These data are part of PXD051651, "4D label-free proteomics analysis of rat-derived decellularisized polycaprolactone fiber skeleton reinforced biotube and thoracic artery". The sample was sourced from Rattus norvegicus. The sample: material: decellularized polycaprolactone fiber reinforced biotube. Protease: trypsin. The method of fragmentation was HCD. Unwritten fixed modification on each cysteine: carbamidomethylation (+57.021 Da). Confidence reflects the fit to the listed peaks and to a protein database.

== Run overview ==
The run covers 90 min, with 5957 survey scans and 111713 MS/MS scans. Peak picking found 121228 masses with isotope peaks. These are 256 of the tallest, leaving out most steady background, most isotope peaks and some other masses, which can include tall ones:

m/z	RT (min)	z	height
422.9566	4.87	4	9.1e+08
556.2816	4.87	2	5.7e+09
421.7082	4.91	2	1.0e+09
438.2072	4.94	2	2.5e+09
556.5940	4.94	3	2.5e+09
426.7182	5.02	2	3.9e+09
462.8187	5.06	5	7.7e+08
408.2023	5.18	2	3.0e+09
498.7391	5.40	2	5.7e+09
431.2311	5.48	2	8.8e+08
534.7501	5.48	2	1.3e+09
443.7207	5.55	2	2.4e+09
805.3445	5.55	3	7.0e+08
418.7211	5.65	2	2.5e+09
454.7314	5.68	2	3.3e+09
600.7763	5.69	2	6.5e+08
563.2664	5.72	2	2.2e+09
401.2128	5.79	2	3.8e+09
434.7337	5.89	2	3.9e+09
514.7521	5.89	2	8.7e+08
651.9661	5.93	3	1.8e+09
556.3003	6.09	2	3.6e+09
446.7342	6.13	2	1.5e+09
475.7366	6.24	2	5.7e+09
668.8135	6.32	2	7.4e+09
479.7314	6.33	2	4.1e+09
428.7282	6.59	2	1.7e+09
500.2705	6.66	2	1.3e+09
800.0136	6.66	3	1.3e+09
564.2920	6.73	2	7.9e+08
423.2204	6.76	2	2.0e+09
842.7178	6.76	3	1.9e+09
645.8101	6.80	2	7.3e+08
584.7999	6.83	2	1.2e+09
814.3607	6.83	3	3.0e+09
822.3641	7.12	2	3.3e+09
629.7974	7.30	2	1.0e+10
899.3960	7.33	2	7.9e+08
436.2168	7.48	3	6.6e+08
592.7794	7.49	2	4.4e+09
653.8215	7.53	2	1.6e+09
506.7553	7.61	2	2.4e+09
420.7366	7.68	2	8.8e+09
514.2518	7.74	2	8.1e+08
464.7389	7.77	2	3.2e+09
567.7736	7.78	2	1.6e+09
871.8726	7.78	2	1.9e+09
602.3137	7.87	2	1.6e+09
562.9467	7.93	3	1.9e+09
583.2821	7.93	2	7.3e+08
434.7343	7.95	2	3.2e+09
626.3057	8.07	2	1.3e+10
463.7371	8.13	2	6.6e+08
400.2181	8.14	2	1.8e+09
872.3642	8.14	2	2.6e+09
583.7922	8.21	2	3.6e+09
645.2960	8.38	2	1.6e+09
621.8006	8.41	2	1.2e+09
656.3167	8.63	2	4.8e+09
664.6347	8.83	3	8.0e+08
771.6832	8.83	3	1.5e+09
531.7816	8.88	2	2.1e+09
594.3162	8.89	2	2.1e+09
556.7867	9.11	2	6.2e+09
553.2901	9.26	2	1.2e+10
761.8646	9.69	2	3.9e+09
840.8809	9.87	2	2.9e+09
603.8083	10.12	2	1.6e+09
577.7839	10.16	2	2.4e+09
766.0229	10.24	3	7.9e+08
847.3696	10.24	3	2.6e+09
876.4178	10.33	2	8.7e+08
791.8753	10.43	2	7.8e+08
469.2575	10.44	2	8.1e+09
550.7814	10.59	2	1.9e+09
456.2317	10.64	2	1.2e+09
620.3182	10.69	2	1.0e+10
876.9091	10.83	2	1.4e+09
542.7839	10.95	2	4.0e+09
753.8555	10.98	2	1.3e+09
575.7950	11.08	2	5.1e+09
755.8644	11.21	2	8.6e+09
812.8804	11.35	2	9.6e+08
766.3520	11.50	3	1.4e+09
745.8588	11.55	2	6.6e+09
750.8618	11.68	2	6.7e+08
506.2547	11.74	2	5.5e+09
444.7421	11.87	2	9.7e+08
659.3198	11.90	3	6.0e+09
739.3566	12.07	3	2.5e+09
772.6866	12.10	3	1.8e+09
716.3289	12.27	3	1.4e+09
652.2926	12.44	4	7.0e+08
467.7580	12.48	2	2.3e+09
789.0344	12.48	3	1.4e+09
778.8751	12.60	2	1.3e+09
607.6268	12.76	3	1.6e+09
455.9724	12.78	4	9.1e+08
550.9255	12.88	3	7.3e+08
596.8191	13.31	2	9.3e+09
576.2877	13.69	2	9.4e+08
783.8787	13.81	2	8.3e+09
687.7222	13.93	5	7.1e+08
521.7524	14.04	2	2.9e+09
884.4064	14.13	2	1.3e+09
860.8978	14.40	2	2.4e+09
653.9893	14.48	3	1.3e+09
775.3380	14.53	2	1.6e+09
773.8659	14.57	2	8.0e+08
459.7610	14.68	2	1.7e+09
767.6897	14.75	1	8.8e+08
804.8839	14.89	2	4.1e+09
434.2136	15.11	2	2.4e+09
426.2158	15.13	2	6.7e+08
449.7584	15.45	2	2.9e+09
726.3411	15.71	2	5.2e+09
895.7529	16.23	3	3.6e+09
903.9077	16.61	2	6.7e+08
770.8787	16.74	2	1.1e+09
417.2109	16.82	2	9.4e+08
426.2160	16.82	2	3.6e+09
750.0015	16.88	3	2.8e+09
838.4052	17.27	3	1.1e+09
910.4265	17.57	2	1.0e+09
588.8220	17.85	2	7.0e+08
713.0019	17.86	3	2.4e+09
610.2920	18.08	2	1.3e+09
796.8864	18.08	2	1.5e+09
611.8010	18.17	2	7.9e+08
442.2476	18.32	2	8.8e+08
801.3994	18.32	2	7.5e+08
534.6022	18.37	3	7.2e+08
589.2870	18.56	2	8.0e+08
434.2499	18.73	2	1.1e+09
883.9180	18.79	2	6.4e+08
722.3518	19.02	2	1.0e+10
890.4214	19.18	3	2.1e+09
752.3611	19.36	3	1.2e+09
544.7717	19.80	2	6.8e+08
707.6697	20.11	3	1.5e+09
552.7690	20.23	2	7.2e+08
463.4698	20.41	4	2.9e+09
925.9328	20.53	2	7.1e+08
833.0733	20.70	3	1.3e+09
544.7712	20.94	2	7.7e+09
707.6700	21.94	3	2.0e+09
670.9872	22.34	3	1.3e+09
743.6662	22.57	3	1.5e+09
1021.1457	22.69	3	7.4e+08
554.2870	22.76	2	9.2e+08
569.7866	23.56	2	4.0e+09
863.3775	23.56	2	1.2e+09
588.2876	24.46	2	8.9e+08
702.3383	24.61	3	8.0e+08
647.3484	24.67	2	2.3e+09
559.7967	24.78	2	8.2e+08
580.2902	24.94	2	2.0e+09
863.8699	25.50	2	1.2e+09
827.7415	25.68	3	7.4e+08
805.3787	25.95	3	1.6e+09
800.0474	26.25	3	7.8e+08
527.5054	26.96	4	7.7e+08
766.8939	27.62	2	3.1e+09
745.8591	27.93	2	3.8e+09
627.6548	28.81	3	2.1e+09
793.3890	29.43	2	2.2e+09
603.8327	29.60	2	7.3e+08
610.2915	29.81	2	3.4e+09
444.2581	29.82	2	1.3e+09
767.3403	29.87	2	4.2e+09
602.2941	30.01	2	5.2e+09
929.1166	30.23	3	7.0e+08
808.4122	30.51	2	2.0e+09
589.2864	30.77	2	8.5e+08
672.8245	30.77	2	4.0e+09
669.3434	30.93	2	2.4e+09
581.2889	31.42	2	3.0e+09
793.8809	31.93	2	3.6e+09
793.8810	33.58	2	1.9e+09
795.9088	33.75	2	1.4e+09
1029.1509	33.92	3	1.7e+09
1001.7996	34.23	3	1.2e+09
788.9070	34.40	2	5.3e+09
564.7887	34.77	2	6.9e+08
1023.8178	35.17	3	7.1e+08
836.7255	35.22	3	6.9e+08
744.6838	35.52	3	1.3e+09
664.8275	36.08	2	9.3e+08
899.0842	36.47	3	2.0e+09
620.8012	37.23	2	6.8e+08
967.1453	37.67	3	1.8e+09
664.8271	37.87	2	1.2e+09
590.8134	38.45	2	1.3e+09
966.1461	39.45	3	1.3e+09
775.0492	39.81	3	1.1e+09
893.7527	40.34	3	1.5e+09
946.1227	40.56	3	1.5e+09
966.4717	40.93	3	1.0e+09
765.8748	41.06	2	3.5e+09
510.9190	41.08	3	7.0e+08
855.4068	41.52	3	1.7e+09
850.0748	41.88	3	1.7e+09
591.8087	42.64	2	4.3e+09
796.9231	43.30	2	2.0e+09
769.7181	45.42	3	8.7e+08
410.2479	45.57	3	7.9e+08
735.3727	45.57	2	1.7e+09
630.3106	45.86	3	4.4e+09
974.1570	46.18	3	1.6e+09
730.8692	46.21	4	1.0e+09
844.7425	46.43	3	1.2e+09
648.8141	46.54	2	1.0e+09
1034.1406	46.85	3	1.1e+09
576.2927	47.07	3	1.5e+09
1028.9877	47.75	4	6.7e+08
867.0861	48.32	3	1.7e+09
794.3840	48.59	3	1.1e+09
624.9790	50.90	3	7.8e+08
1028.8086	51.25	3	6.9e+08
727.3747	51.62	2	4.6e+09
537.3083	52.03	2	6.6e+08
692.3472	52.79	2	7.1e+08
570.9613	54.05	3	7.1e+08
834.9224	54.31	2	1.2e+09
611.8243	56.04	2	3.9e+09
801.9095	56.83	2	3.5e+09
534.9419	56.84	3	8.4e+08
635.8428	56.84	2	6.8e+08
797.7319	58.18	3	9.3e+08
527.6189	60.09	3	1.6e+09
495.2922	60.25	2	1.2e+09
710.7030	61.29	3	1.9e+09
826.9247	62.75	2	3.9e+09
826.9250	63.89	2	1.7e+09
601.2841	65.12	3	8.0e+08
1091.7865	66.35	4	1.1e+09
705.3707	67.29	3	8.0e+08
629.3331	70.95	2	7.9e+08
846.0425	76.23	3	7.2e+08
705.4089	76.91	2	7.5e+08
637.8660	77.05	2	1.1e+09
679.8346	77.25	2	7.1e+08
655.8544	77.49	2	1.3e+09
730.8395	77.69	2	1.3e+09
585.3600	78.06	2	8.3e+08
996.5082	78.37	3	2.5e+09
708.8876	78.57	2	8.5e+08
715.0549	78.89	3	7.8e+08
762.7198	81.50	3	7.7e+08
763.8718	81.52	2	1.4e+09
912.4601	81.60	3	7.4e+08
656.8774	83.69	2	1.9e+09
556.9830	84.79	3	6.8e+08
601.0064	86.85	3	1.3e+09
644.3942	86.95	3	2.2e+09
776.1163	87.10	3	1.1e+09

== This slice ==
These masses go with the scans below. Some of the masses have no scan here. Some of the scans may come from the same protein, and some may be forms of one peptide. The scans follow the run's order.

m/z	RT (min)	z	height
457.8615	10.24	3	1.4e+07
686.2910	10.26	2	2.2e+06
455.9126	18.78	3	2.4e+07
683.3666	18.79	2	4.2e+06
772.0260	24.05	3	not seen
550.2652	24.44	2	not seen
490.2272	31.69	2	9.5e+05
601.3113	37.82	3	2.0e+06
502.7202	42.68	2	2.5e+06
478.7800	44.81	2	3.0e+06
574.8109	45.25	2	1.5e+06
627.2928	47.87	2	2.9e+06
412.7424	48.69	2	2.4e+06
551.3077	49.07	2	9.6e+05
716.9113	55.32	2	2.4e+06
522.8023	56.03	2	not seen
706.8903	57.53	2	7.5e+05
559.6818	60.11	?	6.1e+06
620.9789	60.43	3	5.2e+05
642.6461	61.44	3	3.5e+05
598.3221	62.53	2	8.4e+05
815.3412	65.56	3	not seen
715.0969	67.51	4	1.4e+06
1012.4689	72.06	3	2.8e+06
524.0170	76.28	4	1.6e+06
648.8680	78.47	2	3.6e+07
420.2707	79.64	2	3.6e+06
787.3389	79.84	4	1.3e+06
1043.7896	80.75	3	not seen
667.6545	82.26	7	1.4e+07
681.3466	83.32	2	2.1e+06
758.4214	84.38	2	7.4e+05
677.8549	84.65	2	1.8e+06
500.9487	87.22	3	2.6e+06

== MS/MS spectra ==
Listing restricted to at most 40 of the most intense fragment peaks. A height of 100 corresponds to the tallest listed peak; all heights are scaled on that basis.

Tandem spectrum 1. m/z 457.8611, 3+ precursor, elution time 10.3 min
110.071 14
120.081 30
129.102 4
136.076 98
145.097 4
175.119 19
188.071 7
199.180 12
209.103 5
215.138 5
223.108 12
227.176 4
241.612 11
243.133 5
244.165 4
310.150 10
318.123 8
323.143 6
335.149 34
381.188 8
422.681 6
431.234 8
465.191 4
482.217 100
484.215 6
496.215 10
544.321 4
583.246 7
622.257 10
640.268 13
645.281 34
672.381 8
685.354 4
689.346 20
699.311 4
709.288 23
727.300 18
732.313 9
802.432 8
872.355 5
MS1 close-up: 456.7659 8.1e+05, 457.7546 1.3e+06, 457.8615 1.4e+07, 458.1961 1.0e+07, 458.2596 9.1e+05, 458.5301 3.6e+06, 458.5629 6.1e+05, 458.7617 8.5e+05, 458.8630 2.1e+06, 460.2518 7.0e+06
What it could be:
* ATHADSGSYFCR [confident]
Source protein: Fc gamma receptor 3A (Fcgr3a, A0A8L2QKY4)
What each peak is: H immonium (110.071), F immonium (120.081), Y immonium (136.076), a2 (145.097), y1 (175.119), HA internal (209.103), y3^2 (241.612), b3 (310.150), y2-17 (318.123), y4^2 (323.143), y2 (335.149), b4 (381.188), y3-17 (465.191), y3 (482.217), b5 (496.215), b6 (583.246), b7-18 (622.257), b7 (640.268), y4 (645.281), b8-18 (709.288), b8 (727.300), y5 (732.313), b9-18 (872.355)

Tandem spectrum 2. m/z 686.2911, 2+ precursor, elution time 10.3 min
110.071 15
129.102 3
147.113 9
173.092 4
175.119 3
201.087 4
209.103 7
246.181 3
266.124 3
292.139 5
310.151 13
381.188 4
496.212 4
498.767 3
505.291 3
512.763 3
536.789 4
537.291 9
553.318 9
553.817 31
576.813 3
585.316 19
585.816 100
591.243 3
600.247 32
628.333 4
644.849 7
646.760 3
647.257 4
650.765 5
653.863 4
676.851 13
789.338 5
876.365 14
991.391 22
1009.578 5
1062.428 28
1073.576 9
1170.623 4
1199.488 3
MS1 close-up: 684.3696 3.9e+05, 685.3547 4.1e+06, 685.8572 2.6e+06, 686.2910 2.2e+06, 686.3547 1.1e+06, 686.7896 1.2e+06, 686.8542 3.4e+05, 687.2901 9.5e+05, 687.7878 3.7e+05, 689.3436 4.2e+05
Same neutral mass as scan 1, at another charge and at about the same time. Shared peaks include scan 1's b3, b4, b5 and y1.
What it could be:
* ATHADSGSYFCR [confident]
Source protein: Fc gamma receptor 3A (Fcgr3a, A0A8L2QKY4)
What each peak is: H immonium (110.071), b2 (173.092), y1 (175.119), b3-18 (292.139), b3 (310.151), b4 (381.188), b5 (496.212), y10-18^2 (591.243), y10^2 (600.247), y11^2 (650.765), y6 (789.338), y7 (876.365), y8 (991.391), y9 (1062.428), y10 (1199.488)

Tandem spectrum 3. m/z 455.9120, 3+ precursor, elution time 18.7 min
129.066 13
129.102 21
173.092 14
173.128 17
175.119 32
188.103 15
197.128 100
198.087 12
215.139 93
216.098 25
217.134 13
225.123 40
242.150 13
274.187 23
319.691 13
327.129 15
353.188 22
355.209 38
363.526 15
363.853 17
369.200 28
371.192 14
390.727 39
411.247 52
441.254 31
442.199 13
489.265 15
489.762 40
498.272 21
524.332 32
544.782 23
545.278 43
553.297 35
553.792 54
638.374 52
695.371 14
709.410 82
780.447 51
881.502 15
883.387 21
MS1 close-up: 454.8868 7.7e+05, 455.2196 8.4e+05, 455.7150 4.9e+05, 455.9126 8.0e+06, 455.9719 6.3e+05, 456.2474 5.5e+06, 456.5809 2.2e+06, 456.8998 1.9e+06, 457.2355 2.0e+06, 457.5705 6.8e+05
What it could be:
* ELQNTAANLHVR [confident]
Source protein: Secretory carrier-associated membrane protein (Scamp2, A0A8I6GL39)
What each peak is: TA internal (173.092), y1 (175.119), NT-28 internal (188.103), NT-18 internal (198.087), a2 (215.139), NT internal (216.098), b2-18 (225.123), LQ internal (242.150), y2 (274.187), y5^2 (319.691), y6^2 (355.209), b3 (371.192), y7^2 (390.727), y3 (411.247), y8^2 (441.254), y9-18^2 (489.265), y9-17^2 (489.762), y9^2 (498.272), y4 (524.332), y10-18^2 (553.297), y10-17^2 (553.792), y5 (638.374), y6 (709.410), y7 (780.447), y8 (881.502)

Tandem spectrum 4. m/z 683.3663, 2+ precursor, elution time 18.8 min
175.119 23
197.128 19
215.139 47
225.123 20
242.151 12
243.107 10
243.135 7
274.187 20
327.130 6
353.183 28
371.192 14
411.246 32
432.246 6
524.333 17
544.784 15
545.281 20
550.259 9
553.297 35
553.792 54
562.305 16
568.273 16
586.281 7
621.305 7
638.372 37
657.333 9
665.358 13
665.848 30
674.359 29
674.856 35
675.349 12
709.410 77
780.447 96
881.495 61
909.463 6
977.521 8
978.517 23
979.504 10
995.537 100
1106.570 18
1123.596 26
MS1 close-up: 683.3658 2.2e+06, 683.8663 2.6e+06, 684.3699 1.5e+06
The same neutral mass as scan 3, at another charge and at about the same time. Shared peaks include that scan's y1, y2, y3, y4, y5, y6, y7 and y8.
What it could be:
* ELQNTAANLHVR [confident]
Source protein: Secretory carrier-associated membrane protein (Scamp2, A0A8I6GL39)
What each peak is: y1 (175.119), a2 (215.139), b2-18 (225.123), LQ internal (242.151), QN internal (243.107), b2 (243.135), y2 (274.187), b3-18 (353.183), b3 (371.192), y3 (411.246), y8-18^2 (432.246), y4 (524.333), y10-18^2 (553.297), y10-17^2 (553.792), y10^2 (562.305), b5-18 (568.273), b5 (586.281), y5 (638.372), prec-18^2 (674.359), prec-17^2 (674.856), y6 (709.410), y7 (780.447), y8 (881.495), y9-18 (977.521), y9-17 (978.517), y9 (995.537), y10-17 (1106.570), y10 (1123.596)

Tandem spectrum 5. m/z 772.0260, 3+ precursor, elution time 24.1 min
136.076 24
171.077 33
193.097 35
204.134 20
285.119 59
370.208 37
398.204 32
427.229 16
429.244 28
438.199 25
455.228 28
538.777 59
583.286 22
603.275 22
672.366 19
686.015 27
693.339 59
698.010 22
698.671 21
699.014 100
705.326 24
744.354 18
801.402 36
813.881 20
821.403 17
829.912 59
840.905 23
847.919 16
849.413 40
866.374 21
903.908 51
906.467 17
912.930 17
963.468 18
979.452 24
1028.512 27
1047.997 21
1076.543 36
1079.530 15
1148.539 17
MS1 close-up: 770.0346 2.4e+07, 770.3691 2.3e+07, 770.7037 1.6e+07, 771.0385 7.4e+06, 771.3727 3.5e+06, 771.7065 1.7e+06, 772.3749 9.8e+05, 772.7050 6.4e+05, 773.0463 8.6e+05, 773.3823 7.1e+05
What it could be: unassigned

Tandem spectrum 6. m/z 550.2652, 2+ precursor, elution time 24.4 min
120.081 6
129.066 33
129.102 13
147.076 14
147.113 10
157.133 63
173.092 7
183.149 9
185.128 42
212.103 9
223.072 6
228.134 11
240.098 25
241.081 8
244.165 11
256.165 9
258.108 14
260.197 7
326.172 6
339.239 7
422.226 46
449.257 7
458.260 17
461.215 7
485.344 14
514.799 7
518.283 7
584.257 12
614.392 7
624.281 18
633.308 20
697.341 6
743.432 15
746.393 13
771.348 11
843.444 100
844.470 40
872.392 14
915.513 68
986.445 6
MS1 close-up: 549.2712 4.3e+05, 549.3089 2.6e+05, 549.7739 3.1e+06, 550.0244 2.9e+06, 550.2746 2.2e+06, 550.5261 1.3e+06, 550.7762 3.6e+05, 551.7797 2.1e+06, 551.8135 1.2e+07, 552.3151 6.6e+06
What it could be:
* LNTFYGCPK [fairly confident]
Source protein: 72 kDa type IV collagenase (Mmp2, P33436)
What each peak is: F immonium (120.081), y1-18 (129.102), y1 (147.113), b2 (228.134), y2 (244.165), y4 (461.215), y5 (624.281), y6 (771.348), y7 (872.392), y8 (986.445)

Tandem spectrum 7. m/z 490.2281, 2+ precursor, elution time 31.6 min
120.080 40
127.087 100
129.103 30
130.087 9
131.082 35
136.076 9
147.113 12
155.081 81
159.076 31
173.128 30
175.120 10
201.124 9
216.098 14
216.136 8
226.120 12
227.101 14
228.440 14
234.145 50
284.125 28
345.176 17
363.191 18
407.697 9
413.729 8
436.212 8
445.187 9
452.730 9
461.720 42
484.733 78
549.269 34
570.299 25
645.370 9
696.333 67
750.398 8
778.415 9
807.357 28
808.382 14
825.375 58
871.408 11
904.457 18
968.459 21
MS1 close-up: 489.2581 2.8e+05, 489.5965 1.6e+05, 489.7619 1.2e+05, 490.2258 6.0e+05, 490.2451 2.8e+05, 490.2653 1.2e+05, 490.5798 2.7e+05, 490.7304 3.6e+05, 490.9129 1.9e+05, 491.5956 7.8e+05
What it could be:
* GPEFWESK [confident]
Source protein: WASH complex subunit 5 (Washc5, A0A8I6AFP0)
What each peak is: F immonium (120.080), a2 (127.087), y1-18 (129.103), y1-17 (130.087), y1 (147.113), b2 (155.081), y2-18 (216.136), PE internal (227.101), y2 (234.145), b3 (284.125), y3-18 (345.176), y3 (363.191), y7^2 (461.720), y4 (549.269), y5 (696.333), y6-18 (807.357), y6 (825.375)

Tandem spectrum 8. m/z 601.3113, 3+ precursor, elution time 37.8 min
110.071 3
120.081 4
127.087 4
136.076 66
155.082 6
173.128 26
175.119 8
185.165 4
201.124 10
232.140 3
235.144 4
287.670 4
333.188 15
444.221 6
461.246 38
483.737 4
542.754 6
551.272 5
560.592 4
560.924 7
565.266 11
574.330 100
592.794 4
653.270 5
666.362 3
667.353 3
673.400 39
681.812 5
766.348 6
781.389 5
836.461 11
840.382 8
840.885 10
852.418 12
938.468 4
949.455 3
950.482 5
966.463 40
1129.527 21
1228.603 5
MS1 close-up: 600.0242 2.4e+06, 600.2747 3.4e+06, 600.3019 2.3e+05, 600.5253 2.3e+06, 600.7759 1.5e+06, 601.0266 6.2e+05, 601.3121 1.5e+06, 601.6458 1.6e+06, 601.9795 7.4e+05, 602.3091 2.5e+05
What it could be:
* SLISHQDANYVIQSAR [confident]
Source protein: Fc gamma receptor 3A (Fcgr3a, A0A8L2QKY4)
What each peak is: H immonium (110.071), Y immonium (136.076), a2 (173.128), y1 (175.119), b2 (201.124), y5^2 (287.670), y3 (333.188), y4-17 (444.221), y4 (461.246), b9^2 (483.737), b10^2 (565.266), y5 (574.330), b6 (666.362), y6 (673.400), b7 (781.389), y7 (836.461), b8 (852.418), a9 (938.468), b9 (966.463), b10 (1129.527), b11 (1228.603)

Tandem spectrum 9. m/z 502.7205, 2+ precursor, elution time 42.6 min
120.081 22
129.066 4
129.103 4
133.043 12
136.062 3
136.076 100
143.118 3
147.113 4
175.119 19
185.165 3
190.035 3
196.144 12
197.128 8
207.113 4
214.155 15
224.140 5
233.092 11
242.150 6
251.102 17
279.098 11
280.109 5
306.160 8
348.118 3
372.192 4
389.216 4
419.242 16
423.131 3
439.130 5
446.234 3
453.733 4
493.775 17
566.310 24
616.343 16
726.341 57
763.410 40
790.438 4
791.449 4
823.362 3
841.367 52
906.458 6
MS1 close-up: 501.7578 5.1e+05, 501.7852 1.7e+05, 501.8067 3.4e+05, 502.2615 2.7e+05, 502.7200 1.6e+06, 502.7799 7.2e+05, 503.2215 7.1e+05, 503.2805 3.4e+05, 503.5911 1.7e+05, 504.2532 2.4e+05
What it could be:
* YDCFLMR [confident]
Source protein: Steryl-sulfatase (Arsl, Q32KK0)
What each peak is: F immonium (120.081), C(cam) immonium (133.043), Y immonium (136.076), y1 (175.119), a2 (251.102), b2 (279.098), y2 (306.160), y3 (419.242), DCF internal (423.131), b3 (439.130), y4 (566.310), y5 (726.341), y6-18 (823.362), y6 (841.367)
Another precursor seems to contribute: QIFLGGVDR, 2+, precursor 502.78. Ions: b2 (242.150), b3 (389.216), y4 (446.234), b6 (616.343), y7 (763.410)

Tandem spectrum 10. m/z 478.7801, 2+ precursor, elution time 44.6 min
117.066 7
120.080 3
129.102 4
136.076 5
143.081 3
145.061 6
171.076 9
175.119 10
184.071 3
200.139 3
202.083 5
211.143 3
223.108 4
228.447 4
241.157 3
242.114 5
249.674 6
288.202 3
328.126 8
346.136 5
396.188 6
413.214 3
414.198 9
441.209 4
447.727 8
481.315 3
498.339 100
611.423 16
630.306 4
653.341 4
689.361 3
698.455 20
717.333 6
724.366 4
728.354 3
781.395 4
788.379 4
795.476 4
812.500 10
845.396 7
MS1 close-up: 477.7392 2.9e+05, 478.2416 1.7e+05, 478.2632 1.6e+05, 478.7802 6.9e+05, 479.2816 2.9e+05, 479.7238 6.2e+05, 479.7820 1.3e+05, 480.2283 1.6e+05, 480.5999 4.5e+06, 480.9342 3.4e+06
What it could be:
* GSNSLPLLR [confident]
Source protein: Transmembrane protein 33 (Tmem33, Q9Z142)
What each peak is: a2 (117.066), b2 (145.061), y1 (175.119), SN-18 internal (184.071), SN internal (202.083), LP internal (211.143), y4-17^2 (241.157), y4^2 (249.674), y2 (288.202), b4-18 (328.126), b4 (346.136), b5-18 (441.209), y4-17 (481.315), y4 (498.339), y5 (611.423), y6 (698.455), y7-17 (795.476), y7 (812.500)

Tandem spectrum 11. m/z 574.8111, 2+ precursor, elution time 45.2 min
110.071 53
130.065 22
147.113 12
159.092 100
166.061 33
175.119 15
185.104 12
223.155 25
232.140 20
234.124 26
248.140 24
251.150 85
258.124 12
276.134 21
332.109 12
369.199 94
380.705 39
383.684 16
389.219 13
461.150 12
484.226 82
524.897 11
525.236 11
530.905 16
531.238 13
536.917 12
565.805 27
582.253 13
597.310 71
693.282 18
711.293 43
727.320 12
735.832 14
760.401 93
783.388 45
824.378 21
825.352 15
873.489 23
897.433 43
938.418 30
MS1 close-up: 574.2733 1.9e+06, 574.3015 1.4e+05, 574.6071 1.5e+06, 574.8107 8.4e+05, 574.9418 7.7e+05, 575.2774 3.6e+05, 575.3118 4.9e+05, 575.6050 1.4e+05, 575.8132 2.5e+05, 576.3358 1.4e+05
What it could be:
* QFLPQSAMVK [fairly confident]
Source protein: Lysosomal acid lipase/cholesteryl ester hydrolase (Lipa, Q64194)
What each peak is: y1 (147.113), a2 (248.140), b2-18 (258.124), b2 (276.134), y7^2 (380.705), b3 (389.219), prec-18^2 (565.805), y7 (760.401), y8 (873.489)
Another precursor seems to contribute: LHTDDELNWLDHGR, 3+, precursor 574.27. Ions: y1 (175.119), y2 (232.140), b2 (251.150), y3 (369.199), y4 (484.226), b5 (582.253), y5 (597.310), b6 (711.293), y6 (783.388), b7 (824.378), y7 (897.433), b8 (938.418)

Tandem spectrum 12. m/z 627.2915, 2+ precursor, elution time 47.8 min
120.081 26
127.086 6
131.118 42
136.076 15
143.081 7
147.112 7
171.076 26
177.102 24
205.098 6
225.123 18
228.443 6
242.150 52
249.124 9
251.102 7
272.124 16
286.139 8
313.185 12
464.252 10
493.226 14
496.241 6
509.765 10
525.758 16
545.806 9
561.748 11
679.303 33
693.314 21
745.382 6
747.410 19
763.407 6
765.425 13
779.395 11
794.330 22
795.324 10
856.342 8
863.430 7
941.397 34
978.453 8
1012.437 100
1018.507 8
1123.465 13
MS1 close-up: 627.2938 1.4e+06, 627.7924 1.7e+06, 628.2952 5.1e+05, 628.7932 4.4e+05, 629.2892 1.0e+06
What it could be:
* LQAFDWGSSDK [confident]
Source protein: Lysosomal acid lipase/cholesteryl ester hydrolase (Lipa, Q64194)
What each peak is: F immonium (120.081), y1 (147.112), b2-17 (225.123), b2 (242.150), b3 (313.185), y5 (493.226), y10-18^2 (561.748), y6 (679.303), y7 (794.330), y8 (941.397), y9 (1012.437), y10-17 (1123.465)

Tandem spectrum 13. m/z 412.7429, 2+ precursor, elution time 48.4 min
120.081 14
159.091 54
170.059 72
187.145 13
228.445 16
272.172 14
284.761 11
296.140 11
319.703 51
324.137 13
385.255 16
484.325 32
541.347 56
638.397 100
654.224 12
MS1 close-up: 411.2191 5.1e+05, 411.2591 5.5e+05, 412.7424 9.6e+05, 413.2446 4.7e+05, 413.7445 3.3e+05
What it could be:
* WPGVLPR [confident]
Source protein: Steryl-sulfatase (Arsl, Q32KK0)
What each peak is: W immonium (159.091), y2 (272.172), y6^2 (319.703), y3 (385.255), y4 (484.325), y5 (541.347), y6 (638.397)

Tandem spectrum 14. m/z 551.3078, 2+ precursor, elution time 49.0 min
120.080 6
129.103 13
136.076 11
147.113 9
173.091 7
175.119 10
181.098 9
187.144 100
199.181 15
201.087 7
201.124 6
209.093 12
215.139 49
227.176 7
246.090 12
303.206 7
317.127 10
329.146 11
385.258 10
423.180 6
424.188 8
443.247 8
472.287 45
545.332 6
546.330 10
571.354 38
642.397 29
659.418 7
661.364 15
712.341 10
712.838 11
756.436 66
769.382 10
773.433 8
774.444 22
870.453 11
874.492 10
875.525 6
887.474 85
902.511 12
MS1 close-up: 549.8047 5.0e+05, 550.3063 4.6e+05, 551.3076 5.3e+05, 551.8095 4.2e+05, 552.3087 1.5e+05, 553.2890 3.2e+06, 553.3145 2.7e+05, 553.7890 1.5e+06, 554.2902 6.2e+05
What it could be:
* TLMNAVSPLR [confident]
Source protein: WASH complex subunit 5 (Washc5, A0A8I6AFP0)
What each peak is: y1 (175.119), a2 (187.144), b2 (215.139), MN internal (246.090), MNA internal (317.127), y3 (385.258), y4 (472.287), y5 (571.354), y6 (642.397), y7 (756.436), y8-17 (870.453), y8 (887.474)

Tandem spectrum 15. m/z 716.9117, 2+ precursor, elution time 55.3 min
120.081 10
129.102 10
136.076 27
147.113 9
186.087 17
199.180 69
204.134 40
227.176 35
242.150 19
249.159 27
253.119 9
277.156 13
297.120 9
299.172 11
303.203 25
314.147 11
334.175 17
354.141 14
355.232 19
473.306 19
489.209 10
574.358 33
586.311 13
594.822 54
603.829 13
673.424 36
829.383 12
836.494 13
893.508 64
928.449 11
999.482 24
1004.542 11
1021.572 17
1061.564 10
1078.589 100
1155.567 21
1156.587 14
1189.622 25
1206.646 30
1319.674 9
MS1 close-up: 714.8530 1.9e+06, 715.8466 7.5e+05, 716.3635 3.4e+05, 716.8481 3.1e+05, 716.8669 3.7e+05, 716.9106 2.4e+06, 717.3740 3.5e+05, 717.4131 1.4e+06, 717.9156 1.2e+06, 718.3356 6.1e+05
What it could be:
* ILQGQGYVTGLVGK [confident]
Source protein: Steryl-sulfatase (Arsl, Q32KK0)
What each peak is: y1-18 (129.102), Y immonium (136.076), y1 (147.113), QG internal (186.087), a2 (199.180), y2 (204.134), b2 (227.176), LQ internal (242.150), LQG internal (299.172), y3 (303.203), QGQ internal (314.147), b3 (355.232), y5 (473.306), y6 (574.358), y12-18^2 (594.822), y12^2 (603.829), y7 (673.424), y8 (836.494), y9 (893.508), y10-17 (1004.542), y10 (1021.572), y11-17 (1061.564), y11 (1078.589), y12-17 (1189.622), y12 (1206.646)

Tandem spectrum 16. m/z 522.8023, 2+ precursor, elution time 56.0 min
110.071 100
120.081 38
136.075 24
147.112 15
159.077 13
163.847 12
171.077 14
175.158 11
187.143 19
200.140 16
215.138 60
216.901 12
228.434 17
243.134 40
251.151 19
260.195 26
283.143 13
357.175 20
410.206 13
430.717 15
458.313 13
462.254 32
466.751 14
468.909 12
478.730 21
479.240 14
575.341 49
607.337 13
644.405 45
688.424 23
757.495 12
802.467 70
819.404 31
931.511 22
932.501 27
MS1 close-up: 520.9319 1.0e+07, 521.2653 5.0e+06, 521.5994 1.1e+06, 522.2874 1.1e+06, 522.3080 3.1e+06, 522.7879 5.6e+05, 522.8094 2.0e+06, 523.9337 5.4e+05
What it could be:
* LENIISDLK [confident]
Source protein: Vacuolar protein sorting 13 homolog A (Vps13a, A0A8I5ZVN0)
What each peak is: y1 (147.112), a2 (215.138), b2 (243.134), y2 (260.195), b3 (357.175), y4 (462.254), y5 (575.341), y6 (688.424), y7 (802.467), y8 (931.511)

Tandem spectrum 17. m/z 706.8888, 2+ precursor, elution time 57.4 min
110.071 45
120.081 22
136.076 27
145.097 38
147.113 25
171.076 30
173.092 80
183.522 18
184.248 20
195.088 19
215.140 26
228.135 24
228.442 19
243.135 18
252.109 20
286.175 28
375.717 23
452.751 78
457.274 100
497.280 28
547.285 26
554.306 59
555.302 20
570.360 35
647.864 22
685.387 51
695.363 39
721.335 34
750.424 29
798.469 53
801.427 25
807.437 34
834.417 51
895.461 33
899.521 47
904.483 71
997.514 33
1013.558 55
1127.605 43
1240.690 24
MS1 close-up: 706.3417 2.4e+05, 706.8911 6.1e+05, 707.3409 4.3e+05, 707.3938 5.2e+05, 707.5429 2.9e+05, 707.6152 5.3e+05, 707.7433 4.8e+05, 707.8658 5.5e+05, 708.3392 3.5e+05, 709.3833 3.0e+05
What it could be:
* TALNNTLDLPNVK [confident]
Source protein: WASH complex subunit 5 (Washc5, A0A8I6AFP0)
What each peak is: a2 (145.097), y1 (147.113), b2 (173.092), TL internal (215.140), LN internal (228.135), b3 (286.175), y4 (457.274), y10-18^2 (555.302), y5 (570.360), y6 (685.387), y7 (798.469), y8 (899.521), y9 (1013.558), y10 (1127.605), y11 (1240.690)

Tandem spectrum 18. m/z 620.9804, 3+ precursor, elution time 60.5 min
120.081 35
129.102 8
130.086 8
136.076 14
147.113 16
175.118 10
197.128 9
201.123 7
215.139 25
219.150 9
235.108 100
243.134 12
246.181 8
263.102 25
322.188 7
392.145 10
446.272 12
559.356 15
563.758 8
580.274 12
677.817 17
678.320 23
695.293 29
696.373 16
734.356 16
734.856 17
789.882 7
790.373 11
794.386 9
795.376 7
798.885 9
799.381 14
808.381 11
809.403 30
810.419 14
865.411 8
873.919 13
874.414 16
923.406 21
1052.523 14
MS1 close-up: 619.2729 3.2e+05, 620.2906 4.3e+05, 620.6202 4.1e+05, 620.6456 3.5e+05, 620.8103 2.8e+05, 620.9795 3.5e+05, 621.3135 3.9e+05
What it could be:
* LEARPELQDLDEEFR at M+1 [fairly confident]
Source protein: WASH complex subunit 5 (Washc5, A0A8I6AFP0)
What each peak is: F immonium (120.081), y1 (175.118), a2 (215.139), b2 (243.134), y2 (322.188), y4 (580.274), y5 (695.293), b6 (696.373), y6-18 (790.373), y6 (808.381), y13^2 (809.403), y14-17^2 (865.411), y14^2 (873.919), y14^2 13C (874.414), y7 (923.406), b9 (1052.523)

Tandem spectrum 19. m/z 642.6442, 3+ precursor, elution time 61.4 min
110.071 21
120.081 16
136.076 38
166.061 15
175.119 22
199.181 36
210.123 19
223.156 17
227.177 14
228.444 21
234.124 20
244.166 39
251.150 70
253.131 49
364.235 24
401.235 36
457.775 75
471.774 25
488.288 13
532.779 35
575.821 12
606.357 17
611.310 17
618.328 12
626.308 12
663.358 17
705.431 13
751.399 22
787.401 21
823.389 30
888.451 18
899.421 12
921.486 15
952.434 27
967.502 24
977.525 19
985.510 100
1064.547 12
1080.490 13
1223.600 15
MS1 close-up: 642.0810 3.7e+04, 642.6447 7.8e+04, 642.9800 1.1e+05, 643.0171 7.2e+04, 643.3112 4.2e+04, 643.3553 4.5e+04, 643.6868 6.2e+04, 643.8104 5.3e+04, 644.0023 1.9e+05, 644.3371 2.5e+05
What it could be:
* IINYNVEQECNNFLR [confident]
Source protein: WASH complex subunit 5 (Washc5, A0A8I6AFP0)
What each peak is: F immonium (120.081), Y immonium (136.076), y1 (175.119), a2 (199.181), b2 (227.177), b5 (618.328), y5 (663.358), y6 (823.389), y7 (952.434), y8 (1080.490)

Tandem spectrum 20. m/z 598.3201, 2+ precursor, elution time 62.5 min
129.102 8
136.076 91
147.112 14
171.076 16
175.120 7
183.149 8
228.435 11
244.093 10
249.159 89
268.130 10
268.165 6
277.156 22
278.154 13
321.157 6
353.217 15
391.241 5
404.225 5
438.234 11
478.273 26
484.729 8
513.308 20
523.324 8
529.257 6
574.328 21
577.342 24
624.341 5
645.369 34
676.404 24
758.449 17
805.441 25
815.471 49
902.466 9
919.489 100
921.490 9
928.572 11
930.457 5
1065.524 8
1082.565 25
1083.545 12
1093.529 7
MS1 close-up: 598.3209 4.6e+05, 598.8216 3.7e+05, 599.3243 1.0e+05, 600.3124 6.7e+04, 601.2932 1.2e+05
What it could be:
* LYNEVVSLMK [confident]
Source protein: Lysosomal acid lipase/cholesteryl ester hydrolase (Lipa, Q64194)
What each peak is: y1-18 (129.102), Y immonium (136.076), y1 (147.112), NE internal (244.093), a2 (249.159), b2 (277.156), y2 (278.154), y3 (391.241), y4 (478.273), y5 (577.342), y6 (676.404), y7 (805.441), y8-17 (902.466), y8 (919.489), y9-17 (1065.524), y9 (1082.565)

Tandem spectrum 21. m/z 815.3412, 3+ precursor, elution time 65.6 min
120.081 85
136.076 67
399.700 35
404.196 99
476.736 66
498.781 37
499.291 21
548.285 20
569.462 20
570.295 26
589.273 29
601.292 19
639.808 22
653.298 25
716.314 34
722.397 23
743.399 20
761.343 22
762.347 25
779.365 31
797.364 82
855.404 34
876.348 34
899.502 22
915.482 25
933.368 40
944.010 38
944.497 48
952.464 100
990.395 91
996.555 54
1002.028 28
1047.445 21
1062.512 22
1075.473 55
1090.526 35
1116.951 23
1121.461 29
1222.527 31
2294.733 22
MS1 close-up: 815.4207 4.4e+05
What it could be:
* YGFCPHEALFTMGGN(deam)GDGQPCK [fairly confident]
Source protein: 72 kDa type IV collagenase (Mmp2, P33436)
What each peak is: F immonium (120.081), Y immonium (136.076), y3 (404.196), y5 (589.273), b11-18^2 (653.298), y8 (876.348), y9 (933.368), y10 (990.395), b9 (1075.473), b10 (1222.527)

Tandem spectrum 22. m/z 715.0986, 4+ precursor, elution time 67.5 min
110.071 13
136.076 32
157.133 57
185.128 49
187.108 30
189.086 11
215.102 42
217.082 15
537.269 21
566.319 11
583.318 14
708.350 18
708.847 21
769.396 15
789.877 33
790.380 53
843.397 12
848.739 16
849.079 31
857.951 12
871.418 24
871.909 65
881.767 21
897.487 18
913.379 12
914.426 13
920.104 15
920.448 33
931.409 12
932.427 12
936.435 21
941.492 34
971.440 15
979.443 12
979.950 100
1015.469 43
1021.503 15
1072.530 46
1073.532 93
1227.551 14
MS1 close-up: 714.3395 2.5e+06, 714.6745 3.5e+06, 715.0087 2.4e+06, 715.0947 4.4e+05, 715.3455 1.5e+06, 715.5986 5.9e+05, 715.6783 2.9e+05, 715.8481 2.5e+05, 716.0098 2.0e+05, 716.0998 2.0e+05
What it could be:
* VDVYTTHCPAGTSVQNMVHWTQVVK [fairly confident]
Source protein: Lysosomal acid lipase/cholesteryl ester hydrolase (Lipa, Q64194)
What each peak is: H immonium (110.071), Y immonium (136.076), a2 (187.108), b2 (215.102), y13-18^2 (769.396), y22^3 (848.739), y22^3 13C (849.079), b23^3 (871.418), y23^3 (881.767), y7 (897.487), y24^3 (920.104), b17^2 (931.409), y17^2 (941.492), y18^2 (1021.503)

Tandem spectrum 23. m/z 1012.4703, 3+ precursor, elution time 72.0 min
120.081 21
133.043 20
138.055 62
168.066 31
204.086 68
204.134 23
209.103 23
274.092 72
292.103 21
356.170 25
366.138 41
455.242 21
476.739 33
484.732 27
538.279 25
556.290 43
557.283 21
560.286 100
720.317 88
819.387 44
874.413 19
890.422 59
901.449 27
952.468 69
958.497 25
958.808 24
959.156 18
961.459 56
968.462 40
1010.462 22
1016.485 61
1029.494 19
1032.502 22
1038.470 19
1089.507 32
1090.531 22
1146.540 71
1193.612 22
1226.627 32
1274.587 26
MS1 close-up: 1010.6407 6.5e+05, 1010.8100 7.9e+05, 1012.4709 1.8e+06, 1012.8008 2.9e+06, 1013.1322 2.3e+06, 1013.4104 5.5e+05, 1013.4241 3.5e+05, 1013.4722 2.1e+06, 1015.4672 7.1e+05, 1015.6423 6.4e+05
What it could be:
* AHFVTPTFDPLGSGSCSGAGGAAAVCPCVGK [fairly confident]
Source protein: Steryl-sulfatase (Arsl, Q32KK0)
What each peak is: F immonium (120.081), C(cam) immonium (133.043), y2 (204.134), b2 (209.103), b3 (356.170), b4 (455.242), b5-18 (538.279), b5 (556.290), b10^2 (557.283), y5 (560.286), y6 (720.317), y7 (819.387), y8 (890.422), b8 (901.449), y9 (961.459), y22^2 (1010.462), b9 (1016.485), y10 (1032.502), y11 (1089.507), y12 (1146.540), b11 (1226.627), y14 (1274.587)

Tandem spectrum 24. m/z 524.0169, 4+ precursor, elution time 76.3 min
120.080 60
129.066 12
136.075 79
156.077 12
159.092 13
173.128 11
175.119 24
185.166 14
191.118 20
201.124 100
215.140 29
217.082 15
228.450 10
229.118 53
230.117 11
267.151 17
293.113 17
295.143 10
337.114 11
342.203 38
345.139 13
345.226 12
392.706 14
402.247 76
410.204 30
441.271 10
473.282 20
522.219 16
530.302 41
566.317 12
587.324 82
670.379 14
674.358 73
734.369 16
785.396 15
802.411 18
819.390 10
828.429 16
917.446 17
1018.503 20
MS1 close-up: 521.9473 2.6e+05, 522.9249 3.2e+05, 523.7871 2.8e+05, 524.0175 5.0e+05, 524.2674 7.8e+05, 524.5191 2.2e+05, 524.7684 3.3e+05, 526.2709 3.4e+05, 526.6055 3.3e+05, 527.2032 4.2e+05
What it could be:
* DLLVTGAYEITDQSGGAGGLR [confident]
Source protein: Transmembrane emp24 domain-containing protein 10 (Tmed10, Q63584)
What each peak is: GA internal (129.066), Y immonium (136.075), y1 (175.119), a2 (201.124), IT internal (215.140), TD internal (217.082), b2 (229.118), YE internal (293.113), b3 (342.203), TDQ internal (345.139), y3 (345.226), y9-18^2 (392.706), y4 (402.247), b4 (441.271), y5 (473.282), y6 (530.302), y7 (587.324), b7 (670.379), y8 (674.358), y9-17 (785.396), y9 (802.411), y10 (917.446), y11 (1018.503)

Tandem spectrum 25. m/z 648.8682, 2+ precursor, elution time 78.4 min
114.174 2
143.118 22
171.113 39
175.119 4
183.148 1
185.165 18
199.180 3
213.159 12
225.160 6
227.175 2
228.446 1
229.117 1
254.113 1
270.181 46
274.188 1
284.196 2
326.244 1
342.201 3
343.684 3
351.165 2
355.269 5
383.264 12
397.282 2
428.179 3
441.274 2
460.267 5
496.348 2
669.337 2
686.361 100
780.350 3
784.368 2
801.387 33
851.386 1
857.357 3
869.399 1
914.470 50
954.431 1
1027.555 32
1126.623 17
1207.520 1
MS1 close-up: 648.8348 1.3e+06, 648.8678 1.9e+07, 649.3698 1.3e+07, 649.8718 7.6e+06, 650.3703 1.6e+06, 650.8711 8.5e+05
What it could be:
* AVVILDPEWVR [confident]
Source protein: Fc gamma receptor 3A (Fcgr3a, A0A8L2QKY4)
What each peak is: a2 (143.118), b2 (171.113), y1 (175.119), VI-28 internal (185.165), IL-28 internal (199.180), VI internal (213.159), IL internal (227.175), LD internal (229.117), b3 (270.181), y2 (274.188), VIL internal (326.244), ILD internal (342.201), y5^2 (343.684), a4 (355.269), b4 (383.264), y3 (460.267), b5 (496.348), y5-17 (669.337), y5 (686.361), y6-17 (784.368), y6 (801.387), y7 (914.470), y8 (1027.555), y9 (1126.623)

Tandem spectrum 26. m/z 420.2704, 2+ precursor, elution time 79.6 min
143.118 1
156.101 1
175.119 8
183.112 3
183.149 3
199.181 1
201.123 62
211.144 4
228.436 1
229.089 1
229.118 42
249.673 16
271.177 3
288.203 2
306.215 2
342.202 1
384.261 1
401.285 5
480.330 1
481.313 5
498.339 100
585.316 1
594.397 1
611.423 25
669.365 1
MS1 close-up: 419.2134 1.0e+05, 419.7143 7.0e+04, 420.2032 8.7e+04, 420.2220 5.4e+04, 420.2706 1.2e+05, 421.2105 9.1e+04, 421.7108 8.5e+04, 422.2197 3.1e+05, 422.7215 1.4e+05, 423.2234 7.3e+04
What it could be:
* DLLPLLR [confident]
Source protein: Steryl-sulfatase (Arsl, Q32KK0)
What each peak is: y1 (175.119), LP-28 internal (183.149), a2 (201.123), LP internal (211.144), b2 (229.118), y4^2 (249.673), y2-17 (271.177), y2 (288.203), y5^2 (306.215), b3 (342.202), y3-17 (384.261), y3 (401.285), y4-18 (480.330), y4-17 (481.313), y4 (498.339), y5-17 (594.397), y5 (611.423)

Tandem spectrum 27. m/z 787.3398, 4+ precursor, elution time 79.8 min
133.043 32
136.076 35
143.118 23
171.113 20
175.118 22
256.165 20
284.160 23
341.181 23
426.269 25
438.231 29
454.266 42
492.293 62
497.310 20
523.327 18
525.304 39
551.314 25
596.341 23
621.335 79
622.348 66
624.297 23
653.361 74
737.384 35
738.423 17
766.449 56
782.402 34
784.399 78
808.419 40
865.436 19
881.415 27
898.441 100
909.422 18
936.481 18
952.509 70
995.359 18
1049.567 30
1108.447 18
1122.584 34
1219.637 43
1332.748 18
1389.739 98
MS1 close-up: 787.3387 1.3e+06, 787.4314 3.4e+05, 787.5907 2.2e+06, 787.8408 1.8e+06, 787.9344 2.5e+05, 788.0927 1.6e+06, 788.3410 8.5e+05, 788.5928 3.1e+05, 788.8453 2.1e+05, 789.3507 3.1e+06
What it could be:
* MTEEEVEM(ox)LVAGHEDSN(deam)GCINYEAFVR [tentative]
* M(ox)TEEEVEMLVAGHEDSN(deam)GCINYEAFVR [doubtful]
Localization is not certain.
Source protein: a variant or close relative of Myosin light polypeptide 6 (Myl6, Q64119), if the peptide is right
What each peak is under the best match: C(cam) immonium (133.043), Y immonium (136.076), y1 (175.118), y4 (492.293), y5 (621.335), y6 (784.399), y7-17 (881.415), y7 (898.441), b8 (995.359), b9 (1108.447)

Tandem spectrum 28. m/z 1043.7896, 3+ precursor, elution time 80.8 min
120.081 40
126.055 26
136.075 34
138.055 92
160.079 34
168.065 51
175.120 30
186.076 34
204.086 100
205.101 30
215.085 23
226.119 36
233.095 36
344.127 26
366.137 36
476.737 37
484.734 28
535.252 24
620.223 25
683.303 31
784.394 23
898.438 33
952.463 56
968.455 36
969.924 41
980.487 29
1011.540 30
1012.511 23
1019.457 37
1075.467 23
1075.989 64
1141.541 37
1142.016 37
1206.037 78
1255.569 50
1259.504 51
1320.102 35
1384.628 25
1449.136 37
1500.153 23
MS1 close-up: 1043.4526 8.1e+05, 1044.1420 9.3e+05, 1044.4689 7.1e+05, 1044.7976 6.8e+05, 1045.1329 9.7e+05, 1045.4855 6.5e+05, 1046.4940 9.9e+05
What it could be:
* MTEEEVEMLVAGHEDSNGCINYEAFVR [confident]
Source protein: a variant or close relative of Myosin light polypeptide 6 (Myl6, Q64119)
What each peak is: F immonium (120.081), Y immonium (136.075), y1 (175.120), a2 (205.101), b2-18 (215.085), b2 (233.095), b3-18 (344.127), b5 (620.223), y6 (784.394), y7 (898.438), y17^2 (969.924), y8 (1011.540), y18^2 (1019.457), y19^2 (1075.989), y20^2 (1141.541), y21^2 (1206.037), y22^2 (1255.569), y23^2 (1320.102), y24^2 (1384.628), y25^2 (1449.136)

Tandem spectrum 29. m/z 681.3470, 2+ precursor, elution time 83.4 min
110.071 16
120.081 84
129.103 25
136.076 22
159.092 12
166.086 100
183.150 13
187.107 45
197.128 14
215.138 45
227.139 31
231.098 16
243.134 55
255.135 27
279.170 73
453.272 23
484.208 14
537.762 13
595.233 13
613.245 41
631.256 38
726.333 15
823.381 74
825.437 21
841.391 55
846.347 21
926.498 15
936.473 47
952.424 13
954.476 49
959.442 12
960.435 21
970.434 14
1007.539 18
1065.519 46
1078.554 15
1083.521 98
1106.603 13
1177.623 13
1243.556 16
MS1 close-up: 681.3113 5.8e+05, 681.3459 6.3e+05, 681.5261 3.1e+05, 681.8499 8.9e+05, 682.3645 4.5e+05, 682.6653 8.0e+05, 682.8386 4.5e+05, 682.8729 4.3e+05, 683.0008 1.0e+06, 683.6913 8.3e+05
What it could be:
* EEDKEPLIELF [confident]
Source protein: Chloride intracellular channel protein 4 (Clic4, Q9Z0W7)
What each peak is: F immonium (120.081), y1 (166.086), IE-28 internal (215.138), a2 (231.098), IE internal (243.134), y2 (279.170), EPLI internal (453.272), b4-18 (484.208), b5-18 (613.245), b5 (631.256), b7-18 (823.381), b7 (841.391), b8-18 (936.473), b8 (954.476), b9 (1083.521)

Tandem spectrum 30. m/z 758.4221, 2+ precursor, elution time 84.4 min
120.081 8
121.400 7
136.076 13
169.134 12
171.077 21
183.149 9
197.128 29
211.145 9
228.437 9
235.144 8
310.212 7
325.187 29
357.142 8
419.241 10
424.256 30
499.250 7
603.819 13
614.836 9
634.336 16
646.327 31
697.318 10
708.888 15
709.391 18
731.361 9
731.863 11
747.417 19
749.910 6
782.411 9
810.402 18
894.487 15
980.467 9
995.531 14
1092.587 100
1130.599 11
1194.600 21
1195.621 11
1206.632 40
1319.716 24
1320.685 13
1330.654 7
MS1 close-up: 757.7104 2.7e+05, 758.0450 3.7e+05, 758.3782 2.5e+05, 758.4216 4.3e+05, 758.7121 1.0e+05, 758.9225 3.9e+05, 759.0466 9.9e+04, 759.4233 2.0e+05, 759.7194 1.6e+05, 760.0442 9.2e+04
What it could be:
* VPINPTFISMAIGR [confident]
Source protein: WASH complex subunit 5 (Washc5, A0A8I6AFP0)
What each peak is: F immonium (120.081), a2 (169.134), PI-28 internal (183.149), b2 (197.128), PI internal (211.145), b3 (310.212), PIN internal (325.187), b4 (424.256), y11^2 (603.819), y6 (634.336), y13^2 (708.888), y13^2 13C (709.391), y7 (747.417), prec-17^2 (749.910), y8 (894.487), y9 (995.531), y10 (1092.587), y11 (1206.632), y12 (1319.716)

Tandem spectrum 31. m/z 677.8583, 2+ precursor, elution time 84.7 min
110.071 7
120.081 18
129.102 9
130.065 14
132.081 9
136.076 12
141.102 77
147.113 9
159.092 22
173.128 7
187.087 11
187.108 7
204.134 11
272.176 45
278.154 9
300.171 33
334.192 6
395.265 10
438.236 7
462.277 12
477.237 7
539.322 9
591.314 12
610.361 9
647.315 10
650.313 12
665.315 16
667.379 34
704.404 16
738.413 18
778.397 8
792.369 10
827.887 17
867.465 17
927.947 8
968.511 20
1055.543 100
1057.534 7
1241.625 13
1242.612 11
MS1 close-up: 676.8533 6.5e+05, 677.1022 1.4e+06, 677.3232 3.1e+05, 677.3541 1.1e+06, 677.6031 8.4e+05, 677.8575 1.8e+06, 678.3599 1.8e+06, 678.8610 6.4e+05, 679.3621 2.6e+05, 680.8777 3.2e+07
What it could be:
* IWSTYLEAIMK [confident]
Source protein: WASH complex subunit 5 (Washc5, A0A8I6AFP0)
What each peak is: y1-18 (129.102), Y immonium (136.076), y1 (147.113), W immonium (159.092), a2 (272.176), y2 (278.154), b2 (300.171), y4 (462.277), YLEA internal (477.237), y5 (591.314), y6 (704.404), y7 (867.465), y8 (968.511), y9 (1055.543), y10 (1241.625)

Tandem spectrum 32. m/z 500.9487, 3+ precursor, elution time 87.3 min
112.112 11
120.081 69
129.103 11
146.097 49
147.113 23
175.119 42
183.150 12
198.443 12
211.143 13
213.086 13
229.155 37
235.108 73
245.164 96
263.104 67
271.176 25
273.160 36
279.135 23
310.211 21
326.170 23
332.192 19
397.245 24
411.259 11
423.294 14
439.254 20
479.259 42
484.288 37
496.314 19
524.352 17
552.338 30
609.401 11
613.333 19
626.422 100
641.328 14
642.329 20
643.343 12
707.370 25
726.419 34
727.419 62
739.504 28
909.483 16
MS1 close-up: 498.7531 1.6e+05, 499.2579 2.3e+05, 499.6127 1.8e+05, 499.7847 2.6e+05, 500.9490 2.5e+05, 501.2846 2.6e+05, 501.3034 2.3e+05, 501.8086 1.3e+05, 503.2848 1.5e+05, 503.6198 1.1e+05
What it could be:
* LPDLLLEDLFGQK [confident]
Source protein: Lysosomal acid lipase/cholesteryl ester hydrolase (Lipa, Q64194)
What each peak is: F immonium (120.081), y1-18 (129.103), y1 (147.113), a2 (183.150), b2 (211.143), b3 (326.170), y3 (332.192), a4 (411.259), b4 (439.254), y4 (479.259), b5 (552.338), y6 (707.370), b8 (909.483)

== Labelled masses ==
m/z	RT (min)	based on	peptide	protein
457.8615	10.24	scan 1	ATHADSGSYFCR	Fcgr3a
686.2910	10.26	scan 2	ATHADSGSYFCR	Fcgr3a
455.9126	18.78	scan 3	ELQNTAANLHVR	Scamp2
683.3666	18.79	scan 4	ELQNTAANLHVR	Scamp2
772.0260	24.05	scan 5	unassigned	-
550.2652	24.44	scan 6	LNTFYGCPK	Mmp2
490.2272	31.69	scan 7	GPEFWESK	Washc5
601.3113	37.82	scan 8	SLISHQDANYVIQSAR	Fcgr3a
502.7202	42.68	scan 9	YDCFLMR	Arsl
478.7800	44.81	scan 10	GSNSLPLLR	Tmem33
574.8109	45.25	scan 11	QFLPQSAMVK	Lipa
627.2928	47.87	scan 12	LQAFDWGSSDK	Lipa
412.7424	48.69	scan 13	WPGVLPR	Arsl
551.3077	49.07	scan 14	TLMNAVSPLR	Washc5
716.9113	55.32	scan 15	ILQGQGYVTGLVGK	Arsl
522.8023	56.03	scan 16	LENIISDLK	Vps13a
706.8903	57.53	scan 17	TALNNTLDLPNVK	Washc5
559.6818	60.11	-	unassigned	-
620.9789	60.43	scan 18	LEARPELQDLDEEFR at M+1	Washc5
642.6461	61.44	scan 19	IINYNVEQECNNFLR	Washc5
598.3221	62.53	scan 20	LYNEVVSLMK	Lipa
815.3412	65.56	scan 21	YGFCPHEALFTMGGN(deam)GDGQPCK	Mmp2
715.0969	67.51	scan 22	VDVYTTHCPAGTSVQNMVHWTQVVK	Lipa
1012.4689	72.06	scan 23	AHFVTPTFDPLGSGSCSGAGGAAAVCPCVGK	Arsl
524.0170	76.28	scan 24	DLLVTGAYEITDQSGGAGGLR	Tmed10
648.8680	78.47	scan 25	AVVILDPEWVR	Fcgr3a
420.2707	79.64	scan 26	DLLPLLR	Arsl
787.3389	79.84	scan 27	MTEEEVEM(ox)LVAGHEDSN(deam)GCINYEAFVR (only a guess)	a variant or close relative of Myl6, if the peptide is right
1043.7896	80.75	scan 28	MTEEEVEMLVAGHEDSNGCINYEAFVR	a variant or close relative of Myl6
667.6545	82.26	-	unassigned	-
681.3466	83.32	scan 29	EEDKEPLIELF	Clic4
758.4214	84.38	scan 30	VPINPTFISMAIGR	Washc5
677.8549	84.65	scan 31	IWSTYLEAIMK	Washc5
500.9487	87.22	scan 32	LPDLLLEDLFGQK	Lipa

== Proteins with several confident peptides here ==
- Scans 1, 2, 8 and 25: 3 peptides of Fc gamma receptor 3A (Fcgr3a, A0A8L2QKY4). These scans cover residues 25-35, 64-79 and 161-172 of its 249 residues.
- Scans 6 and 21: 2 peptides of 72 kDa type IV collagenase (Mmp2, P33436). These scans cover residues 54-62 and 271-292 of its 662 residues.
- Scans 7, 14, 17, 18, 19, 30 and 31: 7 peptides of WASH complex subunit 5 (Washc5, A0A8I6AFP0). These scans cover residues 63-85, 215-228, 312-324, 777-791, 911-920 and 940-950 of its 1161 residues.
- Scans 9, 13, 15, 23 and 26: 5 peptides of Steryl-sulfatase (Arsl, Q32KK0). These scans cover residues 129-142, 253-259, 397-403, 438-444 and 479-509 of its 611 residues.
- Scans 11, 12, 20, 22 and 32: 5 peptides of Lysosomal acid lipase/cholesteryl ester hydrolase (Lipa, Q64194). These scans cover residues 217-239, 275-299, 303-313 and 385-394 of its 397 residues.